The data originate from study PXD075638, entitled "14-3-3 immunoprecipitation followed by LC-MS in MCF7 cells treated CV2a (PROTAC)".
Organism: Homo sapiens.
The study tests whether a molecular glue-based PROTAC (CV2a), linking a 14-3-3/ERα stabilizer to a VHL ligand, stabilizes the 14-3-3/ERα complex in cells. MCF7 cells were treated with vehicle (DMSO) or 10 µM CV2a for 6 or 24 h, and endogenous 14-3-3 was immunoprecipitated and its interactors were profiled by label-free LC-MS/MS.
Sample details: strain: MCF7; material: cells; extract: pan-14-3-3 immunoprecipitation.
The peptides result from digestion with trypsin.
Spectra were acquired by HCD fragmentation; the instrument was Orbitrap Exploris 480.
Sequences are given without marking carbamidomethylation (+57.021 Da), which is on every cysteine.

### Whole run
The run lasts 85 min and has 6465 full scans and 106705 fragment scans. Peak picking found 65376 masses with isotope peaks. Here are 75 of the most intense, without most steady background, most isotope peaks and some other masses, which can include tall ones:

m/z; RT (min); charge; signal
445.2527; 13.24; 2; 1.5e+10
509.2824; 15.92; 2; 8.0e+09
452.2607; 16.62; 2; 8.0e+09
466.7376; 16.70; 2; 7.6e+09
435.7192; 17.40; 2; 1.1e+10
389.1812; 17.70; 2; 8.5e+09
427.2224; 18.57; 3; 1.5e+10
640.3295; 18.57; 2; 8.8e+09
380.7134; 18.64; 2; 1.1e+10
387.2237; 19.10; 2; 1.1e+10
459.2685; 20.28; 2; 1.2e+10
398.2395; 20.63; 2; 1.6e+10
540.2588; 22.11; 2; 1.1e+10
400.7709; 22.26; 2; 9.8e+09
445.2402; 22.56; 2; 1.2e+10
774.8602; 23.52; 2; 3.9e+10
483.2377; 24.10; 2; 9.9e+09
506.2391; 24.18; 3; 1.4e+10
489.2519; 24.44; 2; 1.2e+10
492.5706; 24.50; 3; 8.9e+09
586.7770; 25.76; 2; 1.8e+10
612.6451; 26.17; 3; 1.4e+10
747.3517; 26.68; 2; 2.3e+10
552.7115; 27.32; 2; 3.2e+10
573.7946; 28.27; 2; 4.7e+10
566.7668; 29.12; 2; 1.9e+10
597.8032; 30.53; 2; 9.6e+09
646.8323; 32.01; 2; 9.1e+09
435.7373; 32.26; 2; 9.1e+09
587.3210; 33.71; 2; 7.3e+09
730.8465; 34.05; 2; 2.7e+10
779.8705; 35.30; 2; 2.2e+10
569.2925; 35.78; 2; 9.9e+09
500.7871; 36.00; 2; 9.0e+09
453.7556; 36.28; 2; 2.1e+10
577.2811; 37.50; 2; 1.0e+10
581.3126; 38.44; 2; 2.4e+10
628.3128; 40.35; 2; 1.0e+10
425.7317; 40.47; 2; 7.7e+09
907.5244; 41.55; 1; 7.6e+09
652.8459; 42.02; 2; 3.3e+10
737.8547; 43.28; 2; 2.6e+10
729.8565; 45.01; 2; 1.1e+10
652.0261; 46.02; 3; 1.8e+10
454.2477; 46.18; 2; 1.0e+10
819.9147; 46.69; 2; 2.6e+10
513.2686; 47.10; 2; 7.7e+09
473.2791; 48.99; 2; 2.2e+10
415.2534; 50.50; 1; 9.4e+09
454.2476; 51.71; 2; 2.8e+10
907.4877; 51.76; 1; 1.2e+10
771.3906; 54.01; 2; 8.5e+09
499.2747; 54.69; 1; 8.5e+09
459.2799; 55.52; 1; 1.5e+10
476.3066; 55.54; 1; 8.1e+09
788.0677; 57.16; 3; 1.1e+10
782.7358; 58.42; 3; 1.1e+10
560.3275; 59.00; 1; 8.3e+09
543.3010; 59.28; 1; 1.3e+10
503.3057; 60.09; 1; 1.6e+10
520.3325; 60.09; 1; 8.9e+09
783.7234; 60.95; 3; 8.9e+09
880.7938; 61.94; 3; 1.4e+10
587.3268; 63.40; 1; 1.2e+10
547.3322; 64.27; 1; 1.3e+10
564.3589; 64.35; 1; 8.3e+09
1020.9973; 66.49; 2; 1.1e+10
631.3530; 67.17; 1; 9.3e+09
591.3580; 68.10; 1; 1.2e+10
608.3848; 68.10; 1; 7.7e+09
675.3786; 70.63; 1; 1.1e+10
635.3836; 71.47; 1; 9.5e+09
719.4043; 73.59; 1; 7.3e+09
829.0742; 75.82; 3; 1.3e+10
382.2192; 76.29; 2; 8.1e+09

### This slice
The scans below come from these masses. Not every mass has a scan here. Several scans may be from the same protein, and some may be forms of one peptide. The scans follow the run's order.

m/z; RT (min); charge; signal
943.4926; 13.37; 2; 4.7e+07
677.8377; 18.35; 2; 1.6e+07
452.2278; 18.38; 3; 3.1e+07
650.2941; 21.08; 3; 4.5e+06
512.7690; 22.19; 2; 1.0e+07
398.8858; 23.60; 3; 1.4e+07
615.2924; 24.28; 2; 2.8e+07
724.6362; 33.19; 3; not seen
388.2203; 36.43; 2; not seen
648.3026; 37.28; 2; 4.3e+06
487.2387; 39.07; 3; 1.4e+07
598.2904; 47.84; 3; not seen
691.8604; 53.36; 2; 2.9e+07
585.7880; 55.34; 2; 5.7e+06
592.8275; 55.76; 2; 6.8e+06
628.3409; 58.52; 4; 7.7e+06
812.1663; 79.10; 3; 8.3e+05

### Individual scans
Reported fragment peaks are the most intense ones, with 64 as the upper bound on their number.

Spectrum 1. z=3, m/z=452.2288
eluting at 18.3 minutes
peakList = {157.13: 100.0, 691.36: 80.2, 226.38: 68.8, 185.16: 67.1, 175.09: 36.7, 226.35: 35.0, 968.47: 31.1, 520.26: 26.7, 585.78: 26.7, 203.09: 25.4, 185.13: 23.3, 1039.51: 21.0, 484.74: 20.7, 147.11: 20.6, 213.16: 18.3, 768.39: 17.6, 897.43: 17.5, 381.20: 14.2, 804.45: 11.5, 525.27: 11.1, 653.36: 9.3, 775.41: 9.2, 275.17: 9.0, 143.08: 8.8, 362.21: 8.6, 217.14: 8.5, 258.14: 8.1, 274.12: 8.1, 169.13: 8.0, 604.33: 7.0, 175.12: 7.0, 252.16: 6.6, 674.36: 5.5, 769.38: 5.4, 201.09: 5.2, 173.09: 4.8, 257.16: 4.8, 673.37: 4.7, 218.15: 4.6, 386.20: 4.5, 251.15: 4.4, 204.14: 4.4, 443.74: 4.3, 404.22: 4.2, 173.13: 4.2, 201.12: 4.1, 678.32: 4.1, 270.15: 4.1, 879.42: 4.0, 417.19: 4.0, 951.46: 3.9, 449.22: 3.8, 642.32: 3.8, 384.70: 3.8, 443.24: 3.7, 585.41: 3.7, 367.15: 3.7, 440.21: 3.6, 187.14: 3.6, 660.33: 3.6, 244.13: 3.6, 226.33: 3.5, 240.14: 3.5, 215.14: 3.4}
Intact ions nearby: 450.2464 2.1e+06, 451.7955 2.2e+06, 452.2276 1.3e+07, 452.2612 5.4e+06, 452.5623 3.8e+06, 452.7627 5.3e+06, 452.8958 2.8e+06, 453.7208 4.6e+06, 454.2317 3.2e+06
Peak identities:
147.11 → y1
275.17 → y2
362.21 → y3
525.27 → y4
653.36 → y5
768.39 → y6
384.70 → y6++
897.43 → y7
449.22 → y7++
968.47 → y8
484.74 → y8++
1039.51 → y9
520.26 → y9++
585.78 → y10++
642.32 → y11++
185.13 → b2
257.16 → y2-H2O
258.14 → y2-NH3
173.09 → y3-NH3++
879.42 → y7-H2O
440.21 → y7-H2O++
157.13 → a2
143.08 → int. AA
175.09 → int. MA-CO
201.09 → int. AE
203.09 → int. MA
244.13 → int. DK
274.12 → int. MAA
Sequences that fit:
  ALMAAEDKYSQK: 99%
Source protein: Isoform 10 of Tropomyosin alpha-1 chain (TPM1, P09493-10) (or a close relative)

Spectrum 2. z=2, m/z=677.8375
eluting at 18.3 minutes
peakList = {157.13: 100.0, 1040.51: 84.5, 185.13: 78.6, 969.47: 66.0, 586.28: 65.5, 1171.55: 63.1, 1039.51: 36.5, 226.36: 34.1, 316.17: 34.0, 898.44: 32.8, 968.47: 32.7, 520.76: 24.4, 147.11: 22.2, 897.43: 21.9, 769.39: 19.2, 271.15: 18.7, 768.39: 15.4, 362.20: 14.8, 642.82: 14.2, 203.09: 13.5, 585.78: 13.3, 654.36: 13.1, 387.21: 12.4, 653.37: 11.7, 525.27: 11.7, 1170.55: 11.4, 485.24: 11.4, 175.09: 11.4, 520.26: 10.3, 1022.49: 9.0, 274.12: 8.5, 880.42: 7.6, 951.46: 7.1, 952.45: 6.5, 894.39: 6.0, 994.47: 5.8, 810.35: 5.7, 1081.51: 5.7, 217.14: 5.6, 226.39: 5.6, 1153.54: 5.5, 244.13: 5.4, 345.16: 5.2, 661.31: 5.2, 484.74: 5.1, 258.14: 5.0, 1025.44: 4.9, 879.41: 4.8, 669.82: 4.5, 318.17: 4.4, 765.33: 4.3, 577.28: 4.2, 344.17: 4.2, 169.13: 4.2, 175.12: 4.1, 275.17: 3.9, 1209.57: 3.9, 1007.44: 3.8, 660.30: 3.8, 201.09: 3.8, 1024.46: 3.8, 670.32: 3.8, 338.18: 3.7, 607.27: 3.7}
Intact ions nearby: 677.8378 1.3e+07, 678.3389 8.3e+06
Same neutral mass as scan 1, at another charge and at about the same time. Shared peaks include that scan's y5, y6, y7, y8, y8++, y9, y9++ and y10++.
Peak identities:
147.11 → y1
275.17 → y2
362.20 → y3
525.27 → y4
653.37 → y5
768.39 → y6
897.43 → y7
968.47 → y8
484.74 → y8++
1039.51 → y9
520.26 → y9++
1170.55 → y10
585.78 → y10++
185.13 → b2
316.17 → b3
387.21 → b4
258.14 → y2-NH3
157.13 → a2
175.09 → int. MA-CO
201.09 → int. AE
203.09 → int. MA
244.13 → int. DK
274.12 → int. MAA
Sequences that fit:
  ALMAAEDKYSQK: 99%
Source protein: Isoform 10 of Tropomyosin alpha-1 chain (TPM1, P09493-10) (or a close relative)

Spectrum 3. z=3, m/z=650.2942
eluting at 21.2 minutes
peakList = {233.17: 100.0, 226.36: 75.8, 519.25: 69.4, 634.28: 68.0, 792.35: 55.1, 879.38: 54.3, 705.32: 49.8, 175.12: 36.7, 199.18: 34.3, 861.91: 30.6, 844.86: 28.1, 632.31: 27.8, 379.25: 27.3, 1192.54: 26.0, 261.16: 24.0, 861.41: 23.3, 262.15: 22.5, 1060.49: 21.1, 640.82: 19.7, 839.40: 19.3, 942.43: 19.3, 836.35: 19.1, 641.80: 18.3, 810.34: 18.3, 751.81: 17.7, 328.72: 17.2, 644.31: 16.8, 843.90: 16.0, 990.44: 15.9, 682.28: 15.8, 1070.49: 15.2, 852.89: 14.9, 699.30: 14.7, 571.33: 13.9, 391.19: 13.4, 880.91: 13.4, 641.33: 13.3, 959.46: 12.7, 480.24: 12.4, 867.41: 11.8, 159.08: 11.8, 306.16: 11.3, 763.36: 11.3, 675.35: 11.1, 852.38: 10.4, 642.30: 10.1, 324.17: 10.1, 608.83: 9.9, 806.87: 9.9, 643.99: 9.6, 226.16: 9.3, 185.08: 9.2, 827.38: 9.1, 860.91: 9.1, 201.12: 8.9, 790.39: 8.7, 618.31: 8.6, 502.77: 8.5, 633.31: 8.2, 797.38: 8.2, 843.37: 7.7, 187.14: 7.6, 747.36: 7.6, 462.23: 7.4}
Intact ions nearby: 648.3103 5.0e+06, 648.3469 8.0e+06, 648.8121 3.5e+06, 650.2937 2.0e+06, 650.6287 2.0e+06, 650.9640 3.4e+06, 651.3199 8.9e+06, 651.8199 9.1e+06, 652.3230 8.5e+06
Peak identities:
175.12 → y1
391.19 → y3
462.23 → y4
519.25 → y5
634.28 → y6
705.32 → y7
792.35 → y8
879.38 → y9
751.81 → y14++
844.86 → y16++
261.16 → b2
942.43 → b8
1070.49 → b9
836.35 → y16-NH3++
233.17 → a2
159.08 → int. SA
201.12 → int. IS
306.16 → int. SVH-H2O
324.17 → int. SVH
Sequences that fit:
  FISVHENDQSSADGASER: 99%
Source protein: Run domain Beclin-1-interacting and cysteine-rich domain-containing protein (RUBCN, Q92622)

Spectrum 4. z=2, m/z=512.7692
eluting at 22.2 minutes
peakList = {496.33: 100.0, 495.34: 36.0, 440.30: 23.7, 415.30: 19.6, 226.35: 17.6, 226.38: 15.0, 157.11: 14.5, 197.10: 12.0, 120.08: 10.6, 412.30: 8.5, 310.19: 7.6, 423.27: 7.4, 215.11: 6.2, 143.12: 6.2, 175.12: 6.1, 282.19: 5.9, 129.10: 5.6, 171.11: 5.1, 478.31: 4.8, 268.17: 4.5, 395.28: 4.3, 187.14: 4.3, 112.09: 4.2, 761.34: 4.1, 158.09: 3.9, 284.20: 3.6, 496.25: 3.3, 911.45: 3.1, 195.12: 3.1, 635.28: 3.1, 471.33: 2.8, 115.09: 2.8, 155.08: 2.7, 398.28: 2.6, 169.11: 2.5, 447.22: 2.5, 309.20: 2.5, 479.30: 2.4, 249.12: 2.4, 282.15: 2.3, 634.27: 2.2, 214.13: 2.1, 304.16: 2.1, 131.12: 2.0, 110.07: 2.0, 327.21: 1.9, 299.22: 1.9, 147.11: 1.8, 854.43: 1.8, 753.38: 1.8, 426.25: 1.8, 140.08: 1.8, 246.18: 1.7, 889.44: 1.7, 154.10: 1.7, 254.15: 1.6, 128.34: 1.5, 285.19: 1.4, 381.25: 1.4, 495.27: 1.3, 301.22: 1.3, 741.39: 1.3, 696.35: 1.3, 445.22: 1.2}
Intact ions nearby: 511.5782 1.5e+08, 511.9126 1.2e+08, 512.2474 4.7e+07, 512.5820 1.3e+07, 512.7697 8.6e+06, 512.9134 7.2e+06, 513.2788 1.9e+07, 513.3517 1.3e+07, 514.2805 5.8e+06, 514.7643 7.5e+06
Peak identities:
147.11 → y1
246.18 → y2
696.35 → y6
753.38 → y7
854.43 → y8
911.45 → y9
171.11 → b2
129.10 → y1-H2O
447.22 → y9-H2O++
254.15 → b3-H2O
761.34 → b8-H2O
143.12 → a2
Sequences that fit:
  LGTGSAYEVK: 90%
Source protein: Microtubule-associated serine/threonine-protein kinase 2 (MAST2, Q6P0Q8)

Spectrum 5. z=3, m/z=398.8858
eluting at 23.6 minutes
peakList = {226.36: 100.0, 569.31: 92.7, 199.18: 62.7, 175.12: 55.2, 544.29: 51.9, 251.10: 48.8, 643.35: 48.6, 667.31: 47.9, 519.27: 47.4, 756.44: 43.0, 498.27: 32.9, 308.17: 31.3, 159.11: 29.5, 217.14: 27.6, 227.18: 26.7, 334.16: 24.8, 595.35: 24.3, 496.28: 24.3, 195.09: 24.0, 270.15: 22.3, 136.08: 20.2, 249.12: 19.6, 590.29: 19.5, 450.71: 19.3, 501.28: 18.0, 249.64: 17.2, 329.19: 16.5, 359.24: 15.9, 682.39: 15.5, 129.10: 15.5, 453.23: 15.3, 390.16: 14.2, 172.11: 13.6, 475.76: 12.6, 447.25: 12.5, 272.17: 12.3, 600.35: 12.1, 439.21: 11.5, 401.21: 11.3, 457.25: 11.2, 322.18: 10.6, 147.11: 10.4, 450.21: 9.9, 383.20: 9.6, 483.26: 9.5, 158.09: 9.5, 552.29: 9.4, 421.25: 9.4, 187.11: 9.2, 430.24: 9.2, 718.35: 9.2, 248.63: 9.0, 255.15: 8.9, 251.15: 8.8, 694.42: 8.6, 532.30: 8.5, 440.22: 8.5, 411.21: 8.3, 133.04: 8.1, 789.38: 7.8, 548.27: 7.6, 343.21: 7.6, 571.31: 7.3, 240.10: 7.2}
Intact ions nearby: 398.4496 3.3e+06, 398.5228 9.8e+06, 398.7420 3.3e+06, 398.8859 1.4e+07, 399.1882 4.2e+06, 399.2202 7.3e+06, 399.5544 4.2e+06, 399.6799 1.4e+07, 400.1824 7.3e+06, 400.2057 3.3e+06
Peak identities:
175.12 → y1
272.17 → y2
343.21 → y3
457.25 → y4
544.29 → y5
643.35 → y6
322.18 → y6++
756.44 → y7
447.25 → y8++
475.76 → y9++
532.30 → y10++
439.21 → b4
552.29 → b5
158.09 → y1-NH3
255.15 → y2-NH3
440.22 → y4-NH3
453.23 → b9-H2O++
217.14 → a2
308.17 → int. LGH
421.25 → int. LGHL
Sequences that fit:
  MLGHLVSNAPR: 99%
Source protein: Serine/threonine-protein kinase mTOR (MTOR, P42345)

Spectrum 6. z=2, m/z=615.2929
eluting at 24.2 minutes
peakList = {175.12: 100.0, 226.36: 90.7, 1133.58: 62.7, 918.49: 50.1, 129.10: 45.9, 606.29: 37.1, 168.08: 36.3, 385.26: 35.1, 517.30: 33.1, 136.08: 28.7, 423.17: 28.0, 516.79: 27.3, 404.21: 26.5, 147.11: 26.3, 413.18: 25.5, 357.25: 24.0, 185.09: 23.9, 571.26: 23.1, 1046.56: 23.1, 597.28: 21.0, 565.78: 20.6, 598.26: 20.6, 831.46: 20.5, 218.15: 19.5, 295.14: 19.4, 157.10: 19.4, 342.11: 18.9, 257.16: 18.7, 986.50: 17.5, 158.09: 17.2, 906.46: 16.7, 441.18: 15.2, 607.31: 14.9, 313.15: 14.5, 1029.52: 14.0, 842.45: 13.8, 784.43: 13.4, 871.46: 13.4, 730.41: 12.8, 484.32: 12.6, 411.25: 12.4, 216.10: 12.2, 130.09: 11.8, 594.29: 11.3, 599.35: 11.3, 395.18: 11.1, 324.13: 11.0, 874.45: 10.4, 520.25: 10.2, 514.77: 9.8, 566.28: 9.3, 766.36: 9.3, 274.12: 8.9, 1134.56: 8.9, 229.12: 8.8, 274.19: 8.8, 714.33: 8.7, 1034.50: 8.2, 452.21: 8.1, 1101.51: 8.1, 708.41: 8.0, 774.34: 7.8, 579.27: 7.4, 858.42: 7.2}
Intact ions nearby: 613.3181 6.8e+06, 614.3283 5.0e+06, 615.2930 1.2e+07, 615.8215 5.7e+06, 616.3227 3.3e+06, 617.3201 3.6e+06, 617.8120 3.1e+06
Peak identities:
175.12 → y1
385.26 → y3
484.32 → y4
599.35 → y5
784.43 → y7
871.46 → y8
158.09 → y1-NH3
216.10 → a2
606.29 → precursor-H2O++
Sequences that fit:
  QDDSGQDVPLR: 99%
Source protein: Serine/threonine-protein kinase LMTK2 (LMTK2, Q8IWU2)

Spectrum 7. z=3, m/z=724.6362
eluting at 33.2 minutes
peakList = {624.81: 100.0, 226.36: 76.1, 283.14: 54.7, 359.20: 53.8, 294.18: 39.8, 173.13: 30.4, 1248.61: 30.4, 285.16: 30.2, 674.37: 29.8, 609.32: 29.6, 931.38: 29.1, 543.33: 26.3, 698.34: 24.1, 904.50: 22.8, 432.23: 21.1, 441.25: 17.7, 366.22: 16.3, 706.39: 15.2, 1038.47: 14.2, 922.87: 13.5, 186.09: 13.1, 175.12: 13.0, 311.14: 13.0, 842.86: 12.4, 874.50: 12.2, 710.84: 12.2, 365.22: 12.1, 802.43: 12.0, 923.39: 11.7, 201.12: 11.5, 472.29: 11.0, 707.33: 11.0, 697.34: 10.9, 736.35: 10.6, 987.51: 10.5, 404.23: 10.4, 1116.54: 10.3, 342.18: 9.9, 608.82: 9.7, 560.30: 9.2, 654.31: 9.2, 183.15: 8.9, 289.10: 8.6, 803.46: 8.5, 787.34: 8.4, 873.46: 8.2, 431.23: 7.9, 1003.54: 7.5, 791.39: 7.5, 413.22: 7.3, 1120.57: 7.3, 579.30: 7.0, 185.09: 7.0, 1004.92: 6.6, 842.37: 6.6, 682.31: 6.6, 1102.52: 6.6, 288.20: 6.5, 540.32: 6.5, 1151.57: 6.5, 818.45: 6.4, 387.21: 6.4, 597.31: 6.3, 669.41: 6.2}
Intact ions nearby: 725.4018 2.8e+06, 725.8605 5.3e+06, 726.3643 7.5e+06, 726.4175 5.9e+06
Peak identities:
175.12 → y1
359.20 → y3
472.29 → y4
543.33 → y5
674.37 → y6
802.43 → y7
873.46 → y8
987.51 → y9
1116.54 → y10
707.33 → y12++
787.34 → y13++
931.38 → y15++
1004.92 → y16++
311.14 → b2
342.18 → y3-NH3
842.37 → y14-H2O++
842.86 → y14-NH3++
922.87 → y15-NH3++
283.14 → a2
413.22 → int. MAIP
Sequences that fit:
  YFCQCCHENAQMAIPSR: 99%
Source protein: Run domain Beclin-1-interacting and cysteine-rich domain-containing protein (RUBCN, Q92622)

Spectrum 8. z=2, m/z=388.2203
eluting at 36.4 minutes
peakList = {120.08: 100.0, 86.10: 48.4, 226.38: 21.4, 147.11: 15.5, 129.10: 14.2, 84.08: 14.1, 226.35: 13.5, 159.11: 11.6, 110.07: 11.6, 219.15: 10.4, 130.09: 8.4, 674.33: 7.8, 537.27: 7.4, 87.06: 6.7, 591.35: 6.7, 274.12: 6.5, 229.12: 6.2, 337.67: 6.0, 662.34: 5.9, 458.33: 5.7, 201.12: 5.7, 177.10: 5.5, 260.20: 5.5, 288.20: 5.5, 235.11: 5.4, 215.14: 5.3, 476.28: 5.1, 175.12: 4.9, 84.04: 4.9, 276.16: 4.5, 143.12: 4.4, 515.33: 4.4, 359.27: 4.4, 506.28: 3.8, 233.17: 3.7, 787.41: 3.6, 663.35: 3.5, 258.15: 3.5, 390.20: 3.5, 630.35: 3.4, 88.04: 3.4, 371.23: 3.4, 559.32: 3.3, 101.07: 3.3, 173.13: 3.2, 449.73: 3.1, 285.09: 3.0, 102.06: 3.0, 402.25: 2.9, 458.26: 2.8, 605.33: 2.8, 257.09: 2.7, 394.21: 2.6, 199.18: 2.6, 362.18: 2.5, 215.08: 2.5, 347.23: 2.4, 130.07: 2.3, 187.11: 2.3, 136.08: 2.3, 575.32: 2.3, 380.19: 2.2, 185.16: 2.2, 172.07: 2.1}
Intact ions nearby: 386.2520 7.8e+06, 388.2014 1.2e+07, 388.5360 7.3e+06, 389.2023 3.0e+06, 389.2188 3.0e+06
Peak identities:
147.11 → y1
575.32 → y6
201.12 → b2
258.15 → b3
371.23 → b4
458.26 → b5
129.10 → y1-H2O
130.09 → y1-NH3
187.11 → y2-NH3
173.13 → a2
84.08 → immonium K-NH3
86.10 → immonium L/I
87.06 → immonium N
Sequences that fit:
  SIGLSNGK: 60%
  TVEKGNK: 20%
  something else: 20%
Source protein: Pleckstrin homology domain-containing family M member 3 (PLEKHM3, Q6ZWE6), if the peptide is right
Looks chimeric with: FVEIHFNEK/3 at m/z 388.20, with y2 276.16, y3 390.20, y4 537.27, y5 674.33, y6 787.41

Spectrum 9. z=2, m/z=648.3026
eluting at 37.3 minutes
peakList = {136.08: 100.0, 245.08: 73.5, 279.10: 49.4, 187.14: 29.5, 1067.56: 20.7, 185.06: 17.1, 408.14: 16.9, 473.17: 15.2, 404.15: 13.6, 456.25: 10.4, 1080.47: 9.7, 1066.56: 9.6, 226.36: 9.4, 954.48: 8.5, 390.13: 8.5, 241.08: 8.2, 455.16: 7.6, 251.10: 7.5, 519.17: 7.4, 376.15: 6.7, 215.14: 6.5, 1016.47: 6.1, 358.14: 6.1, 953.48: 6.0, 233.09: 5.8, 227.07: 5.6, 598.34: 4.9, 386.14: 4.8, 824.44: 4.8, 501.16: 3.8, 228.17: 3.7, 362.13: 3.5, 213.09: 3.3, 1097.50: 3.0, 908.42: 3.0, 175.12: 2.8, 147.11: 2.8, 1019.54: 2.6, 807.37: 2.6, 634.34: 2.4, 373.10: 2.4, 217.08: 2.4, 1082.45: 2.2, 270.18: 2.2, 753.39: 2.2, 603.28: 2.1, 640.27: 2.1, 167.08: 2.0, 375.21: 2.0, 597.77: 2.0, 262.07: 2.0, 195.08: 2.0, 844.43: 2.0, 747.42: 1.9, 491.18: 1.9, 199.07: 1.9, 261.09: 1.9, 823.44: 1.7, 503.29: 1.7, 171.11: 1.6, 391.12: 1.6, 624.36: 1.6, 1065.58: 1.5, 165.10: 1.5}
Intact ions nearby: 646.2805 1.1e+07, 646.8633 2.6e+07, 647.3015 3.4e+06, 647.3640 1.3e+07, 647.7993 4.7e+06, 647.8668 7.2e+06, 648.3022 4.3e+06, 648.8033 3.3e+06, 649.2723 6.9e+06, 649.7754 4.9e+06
Peak identities:
147.11 → y1
1097.50 → y9
597.77 → y10++
1080.47 → y9-NH3
171.11 → a2
Sequences that fit:
  TPSEEDFETIK: 60%
  TLGDTGFM(ox)PPDK selected as M+1: 10%
  something else: 30%
Source protein: Microtubule-associated serine/threonine-protein kinase 2 (MAST2, Q6P0Q8), if the peptide is right

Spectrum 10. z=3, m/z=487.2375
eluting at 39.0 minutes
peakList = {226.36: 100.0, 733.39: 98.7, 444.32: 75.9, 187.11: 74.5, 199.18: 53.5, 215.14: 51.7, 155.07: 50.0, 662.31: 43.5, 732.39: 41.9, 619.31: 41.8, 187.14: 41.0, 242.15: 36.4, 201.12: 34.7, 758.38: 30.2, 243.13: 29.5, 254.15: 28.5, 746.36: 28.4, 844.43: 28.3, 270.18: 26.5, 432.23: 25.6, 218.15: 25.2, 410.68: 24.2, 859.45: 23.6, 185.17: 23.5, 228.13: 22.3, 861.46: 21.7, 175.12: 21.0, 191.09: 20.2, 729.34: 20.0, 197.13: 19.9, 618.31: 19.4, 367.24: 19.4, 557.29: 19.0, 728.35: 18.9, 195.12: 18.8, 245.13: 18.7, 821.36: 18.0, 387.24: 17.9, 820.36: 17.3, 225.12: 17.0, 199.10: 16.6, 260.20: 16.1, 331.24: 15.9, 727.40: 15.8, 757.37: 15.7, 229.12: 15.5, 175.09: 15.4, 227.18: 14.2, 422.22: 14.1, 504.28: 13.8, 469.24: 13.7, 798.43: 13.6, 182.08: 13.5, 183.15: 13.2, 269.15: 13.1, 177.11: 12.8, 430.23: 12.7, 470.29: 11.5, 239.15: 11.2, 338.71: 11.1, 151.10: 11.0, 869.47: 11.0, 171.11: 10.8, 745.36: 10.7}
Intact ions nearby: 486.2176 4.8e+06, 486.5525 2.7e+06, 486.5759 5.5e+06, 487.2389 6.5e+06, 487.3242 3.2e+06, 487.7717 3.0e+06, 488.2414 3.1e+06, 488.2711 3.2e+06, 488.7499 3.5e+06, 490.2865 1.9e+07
Peak identities:
557.29 → y5
727.40 → y7
798.43 → y8
869.47 → y9
175.09 → a2
Sequences that fit:
  MACEVAAGLAAMHK: 45%
  something else: 55%
Source protein: Serine/threonine-protein kinase LMTK2 (LMTK2, Q8IWU2), if the peptide is right

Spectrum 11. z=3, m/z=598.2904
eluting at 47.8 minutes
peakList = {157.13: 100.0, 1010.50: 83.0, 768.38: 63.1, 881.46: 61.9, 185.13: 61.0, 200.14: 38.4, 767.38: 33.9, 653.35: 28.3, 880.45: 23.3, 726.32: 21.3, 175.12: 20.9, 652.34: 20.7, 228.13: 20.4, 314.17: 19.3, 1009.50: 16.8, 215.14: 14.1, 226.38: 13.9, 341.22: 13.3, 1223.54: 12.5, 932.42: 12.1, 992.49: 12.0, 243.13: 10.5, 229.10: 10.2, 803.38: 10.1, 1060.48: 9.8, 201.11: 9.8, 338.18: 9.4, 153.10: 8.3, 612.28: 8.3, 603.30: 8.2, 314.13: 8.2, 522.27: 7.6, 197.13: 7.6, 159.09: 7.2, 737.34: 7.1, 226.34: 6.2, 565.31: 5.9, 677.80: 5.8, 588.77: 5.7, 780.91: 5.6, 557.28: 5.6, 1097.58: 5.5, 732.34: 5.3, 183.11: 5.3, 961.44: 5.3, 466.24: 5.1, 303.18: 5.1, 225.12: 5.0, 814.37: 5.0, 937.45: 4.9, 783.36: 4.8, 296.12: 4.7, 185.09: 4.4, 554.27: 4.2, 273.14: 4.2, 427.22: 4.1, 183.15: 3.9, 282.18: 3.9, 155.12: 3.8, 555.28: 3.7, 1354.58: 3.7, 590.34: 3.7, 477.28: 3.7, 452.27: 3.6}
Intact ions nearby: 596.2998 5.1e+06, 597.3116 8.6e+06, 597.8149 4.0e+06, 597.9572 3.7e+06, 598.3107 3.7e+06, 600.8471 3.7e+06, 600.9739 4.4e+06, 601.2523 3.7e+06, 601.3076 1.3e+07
Peak identities:
175.12 → y1
466.24 → y4
603.30 → y5
732.34 → y6
803.38 → y7
932.42 → y8
1060.48 → y9
1223.54 → y10
612.28 → y10++
1354.58 → y11
677.80 → y11++
726.32 → y12++
228.13 → b2
341.22 → b3
200.14 → a2
Sequences that fit:
  NLLPMYQEAEHGSFR selected as M+1: 99%
Source protein: Run domain Beclin-1-interacting and cysteine-rich domain-containing protein (RUBCN, Q92622)

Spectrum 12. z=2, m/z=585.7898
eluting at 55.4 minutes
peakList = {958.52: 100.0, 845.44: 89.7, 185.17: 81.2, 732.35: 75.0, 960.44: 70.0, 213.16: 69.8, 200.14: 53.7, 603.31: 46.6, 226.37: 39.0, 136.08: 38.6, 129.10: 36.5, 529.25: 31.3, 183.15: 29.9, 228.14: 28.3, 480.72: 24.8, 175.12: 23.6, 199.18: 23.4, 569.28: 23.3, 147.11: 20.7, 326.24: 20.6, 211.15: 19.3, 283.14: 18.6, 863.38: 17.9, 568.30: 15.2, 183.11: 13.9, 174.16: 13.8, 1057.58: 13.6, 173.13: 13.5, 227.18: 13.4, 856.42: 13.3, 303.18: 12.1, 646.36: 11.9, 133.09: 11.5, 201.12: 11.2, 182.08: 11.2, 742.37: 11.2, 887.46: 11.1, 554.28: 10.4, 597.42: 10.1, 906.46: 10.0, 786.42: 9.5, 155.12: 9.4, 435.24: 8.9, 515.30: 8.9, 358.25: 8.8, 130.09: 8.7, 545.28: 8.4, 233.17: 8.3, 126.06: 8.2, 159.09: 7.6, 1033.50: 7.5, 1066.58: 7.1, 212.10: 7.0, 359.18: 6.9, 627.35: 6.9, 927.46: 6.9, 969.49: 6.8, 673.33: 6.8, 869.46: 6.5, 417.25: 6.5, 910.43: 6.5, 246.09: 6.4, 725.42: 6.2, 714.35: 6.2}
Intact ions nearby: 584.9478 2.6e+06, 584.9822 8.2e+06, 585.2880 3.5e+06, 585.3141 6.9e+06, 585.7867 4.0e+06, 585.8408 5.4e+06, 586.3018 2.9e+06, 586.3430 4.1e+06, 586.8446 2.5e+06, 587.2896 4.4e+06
Peak identities:
175.12 → y1
417.25 → y3
927.46 → y8
910.43 → y8-NH3
Sequences that fit:
  KDQMGGHELR: 25%
  something else: 75%
Source protein: Pleckstrin homology domain-containing family M member 3 (PLEKHM3, Q6ZWE6), if the peptide is right

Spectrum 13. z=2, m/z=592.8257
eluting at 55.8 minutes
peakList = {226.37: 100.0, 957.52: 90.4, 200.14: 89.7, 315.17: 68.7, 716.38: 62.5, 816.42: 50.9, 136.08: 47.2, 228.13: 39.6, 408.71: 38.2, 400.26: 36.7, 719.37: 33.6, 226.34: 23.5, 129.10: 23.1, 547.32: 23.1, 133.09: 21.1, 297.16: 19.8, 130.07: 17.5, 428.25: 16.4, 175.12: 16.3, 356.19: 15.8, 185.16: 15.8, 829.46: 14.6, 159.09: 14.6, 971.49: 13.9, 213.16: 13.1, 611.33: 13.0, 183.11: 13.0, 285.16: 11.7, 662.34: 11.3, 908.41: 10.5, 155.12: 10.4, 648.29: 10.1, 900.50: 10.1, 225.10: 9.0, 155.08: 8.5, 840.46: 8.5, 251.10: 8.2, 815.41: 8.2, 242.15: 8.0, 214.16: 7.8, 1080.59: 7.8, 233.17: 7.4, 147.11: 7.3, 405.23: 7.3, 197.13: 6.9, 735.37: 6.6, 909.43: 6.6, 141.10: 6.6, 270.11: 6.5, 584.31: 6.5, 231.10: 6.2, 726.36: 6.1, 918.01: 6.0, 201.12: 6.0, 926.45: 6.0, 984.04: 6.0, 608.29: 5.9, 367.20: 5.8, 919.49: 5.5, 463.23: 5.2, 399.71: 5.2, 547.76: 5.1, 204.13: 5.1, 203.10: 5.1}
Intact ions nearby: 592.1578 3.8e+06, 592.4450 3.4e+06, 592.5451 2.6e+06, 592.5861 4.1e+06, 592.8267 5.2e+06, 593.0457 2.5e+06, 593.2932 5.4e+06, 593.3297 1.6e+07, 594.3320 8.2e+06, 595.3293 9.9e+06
Peak identities:
175.12 → y1
405.23 → y3
716.38 → y6
829.46 → y7
900.50 → y8
957.52 → y9
228.13 → b2
285.16 → b3
356.19 → b4
200.14 → a2
584.31 → precursor-NH3++
242.15 → int. IGA
Sequences that fit:
  NIGALPVDMVR: 90%
Source protein: Microtubule-associated serine/threonine-protein kinase 2 (MAST2, Q6P0Q8)

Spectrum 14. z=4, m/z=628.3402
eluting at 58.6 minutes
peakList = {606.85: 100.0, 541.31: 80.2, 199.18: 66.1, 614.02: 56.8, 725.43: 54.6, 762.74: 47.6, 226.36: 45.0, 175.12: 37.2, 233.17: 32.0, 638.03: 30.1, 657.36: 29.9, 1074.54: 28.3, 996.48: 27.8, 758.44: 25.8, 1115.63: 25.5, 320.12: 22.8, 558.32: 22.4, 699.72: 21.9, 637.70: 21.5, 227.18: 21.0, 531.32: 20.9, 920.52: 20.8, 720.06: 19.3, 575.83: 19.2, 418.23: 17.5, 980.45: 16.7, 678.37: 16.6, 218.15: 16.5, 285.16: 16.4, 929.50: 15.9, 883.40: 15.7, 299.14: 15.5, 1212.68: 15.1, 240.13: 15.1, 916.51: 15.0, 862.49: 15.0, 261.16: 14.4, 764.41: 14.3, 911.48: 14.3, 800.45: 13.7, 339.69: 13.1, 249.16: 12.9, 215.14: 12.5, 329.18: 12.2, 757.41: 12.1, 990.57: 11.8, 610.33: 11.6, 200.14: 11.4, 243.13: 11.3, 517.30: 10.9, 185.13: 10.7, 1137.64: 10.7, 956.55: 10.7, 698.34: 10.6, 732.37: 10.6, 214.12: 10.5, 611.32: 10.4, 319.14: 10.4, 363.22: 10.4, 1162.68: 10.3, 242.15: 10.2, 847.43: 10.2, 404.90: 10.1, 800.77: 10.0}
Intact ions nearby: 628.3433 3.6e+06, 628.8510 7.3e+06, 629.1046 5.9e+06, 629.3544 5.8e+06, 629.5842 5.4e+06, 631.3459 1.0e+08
Peak identities:
175.12 → y1
541.31 → y5
678.37 → y6
339.69 → y6++
920.52 → y16++
614.02 → y16+++
637.70 → y17+++
699.72 → y18+++
285.16 → b3
657.36 → b17+++
214.12 → y4-NH3++
638.03 → y17+++ M+1
Sequences that fit:
  GNLEWAPPRPQIIFNVHPAPTR: 90%
Source protein: Run domain Beclin-1-interacting and cysteine-rich domain-containing protein (RUBCN, Q92622)

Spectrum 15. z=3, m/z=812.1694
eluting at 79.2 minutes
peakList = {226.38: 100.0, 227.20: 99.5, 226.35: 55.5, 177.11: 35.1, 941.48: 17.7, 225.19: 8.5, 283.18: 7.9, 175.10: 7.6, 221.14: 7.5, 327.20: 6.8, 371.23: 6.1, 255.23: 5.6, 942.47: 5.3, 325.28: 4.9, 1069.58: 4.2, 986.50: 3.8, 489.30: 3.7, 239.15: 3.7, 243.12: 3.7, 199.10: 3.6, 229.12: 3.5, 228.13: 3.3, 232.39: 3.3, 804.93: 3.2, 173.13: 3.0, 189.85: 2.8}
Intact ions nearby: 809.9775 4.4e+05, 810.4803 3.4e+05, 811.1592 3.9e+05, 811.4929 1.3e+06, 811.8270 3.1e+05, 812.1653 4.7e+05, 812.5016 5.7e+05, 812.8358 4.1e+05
Peak identities: nothing assigned
Sequences that fit: none found

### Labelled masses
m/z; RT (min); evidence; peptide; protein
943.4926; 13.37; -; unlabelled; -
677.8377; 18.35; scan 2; ALMAAEDKYSQK; TPM1 (or a close relative)
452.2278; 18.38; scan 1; ALMAAEDKYSQK; TPM1 (or a close relative)
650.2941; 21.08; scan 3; FISVHENDQSSADGASER; RUBCN
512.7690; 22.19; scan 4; LGTGSAYEVK; MAST2
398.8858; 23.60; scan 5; MLGHLVSNAPR; MTOR
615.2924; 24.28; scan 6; QDDSGQDVPLR; LMTK2
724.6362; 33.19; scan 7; YFCQCCHENAQMAIPSR; RUBCN
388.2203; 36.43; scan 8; SIGLSNGK (uncertain); PLEKHM3, if the peptide is right
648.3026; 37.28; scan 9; TPSEEDFETIK (uncertain); MAST2, if the peptide is right
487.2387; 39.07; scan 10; MACEVAAGLAAMHK (only a guess); LMTK2, if the peptide is right
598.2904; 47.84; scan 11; NLLPMYQEAEHGSFR selected as M+1; RUBCN
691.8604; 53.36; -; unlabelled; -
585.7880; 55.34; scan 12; KDQMGGHELR (only a guess); PLEKHM3, if the peptide is right
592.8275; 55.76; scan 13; NIGALPVDMVR; MAST2
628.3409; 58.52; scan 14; GNLEWAPPRPQIIFNVHPAPTR; RUBCN
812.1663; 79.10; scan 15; unlabelled; -

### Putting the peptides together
- Scans 3, 7, 11 and 14: 4 peptides of Run domain Beclin-1-interacting and cysteine-rich domain-containing protein (RUBCN, Q92622). These scans cover residues 102-119, 550-564, 689-710 and 745-761 of its 972 residues.
- Scans 4 and 13: 2 peptides of Microtubule-associated serine/threonine-protein kinase 2 (MAST2, Q6P0Q8). These scans cover residues 603-613 and 771-780 of its 1798 residues. Scan 9 may belong here too.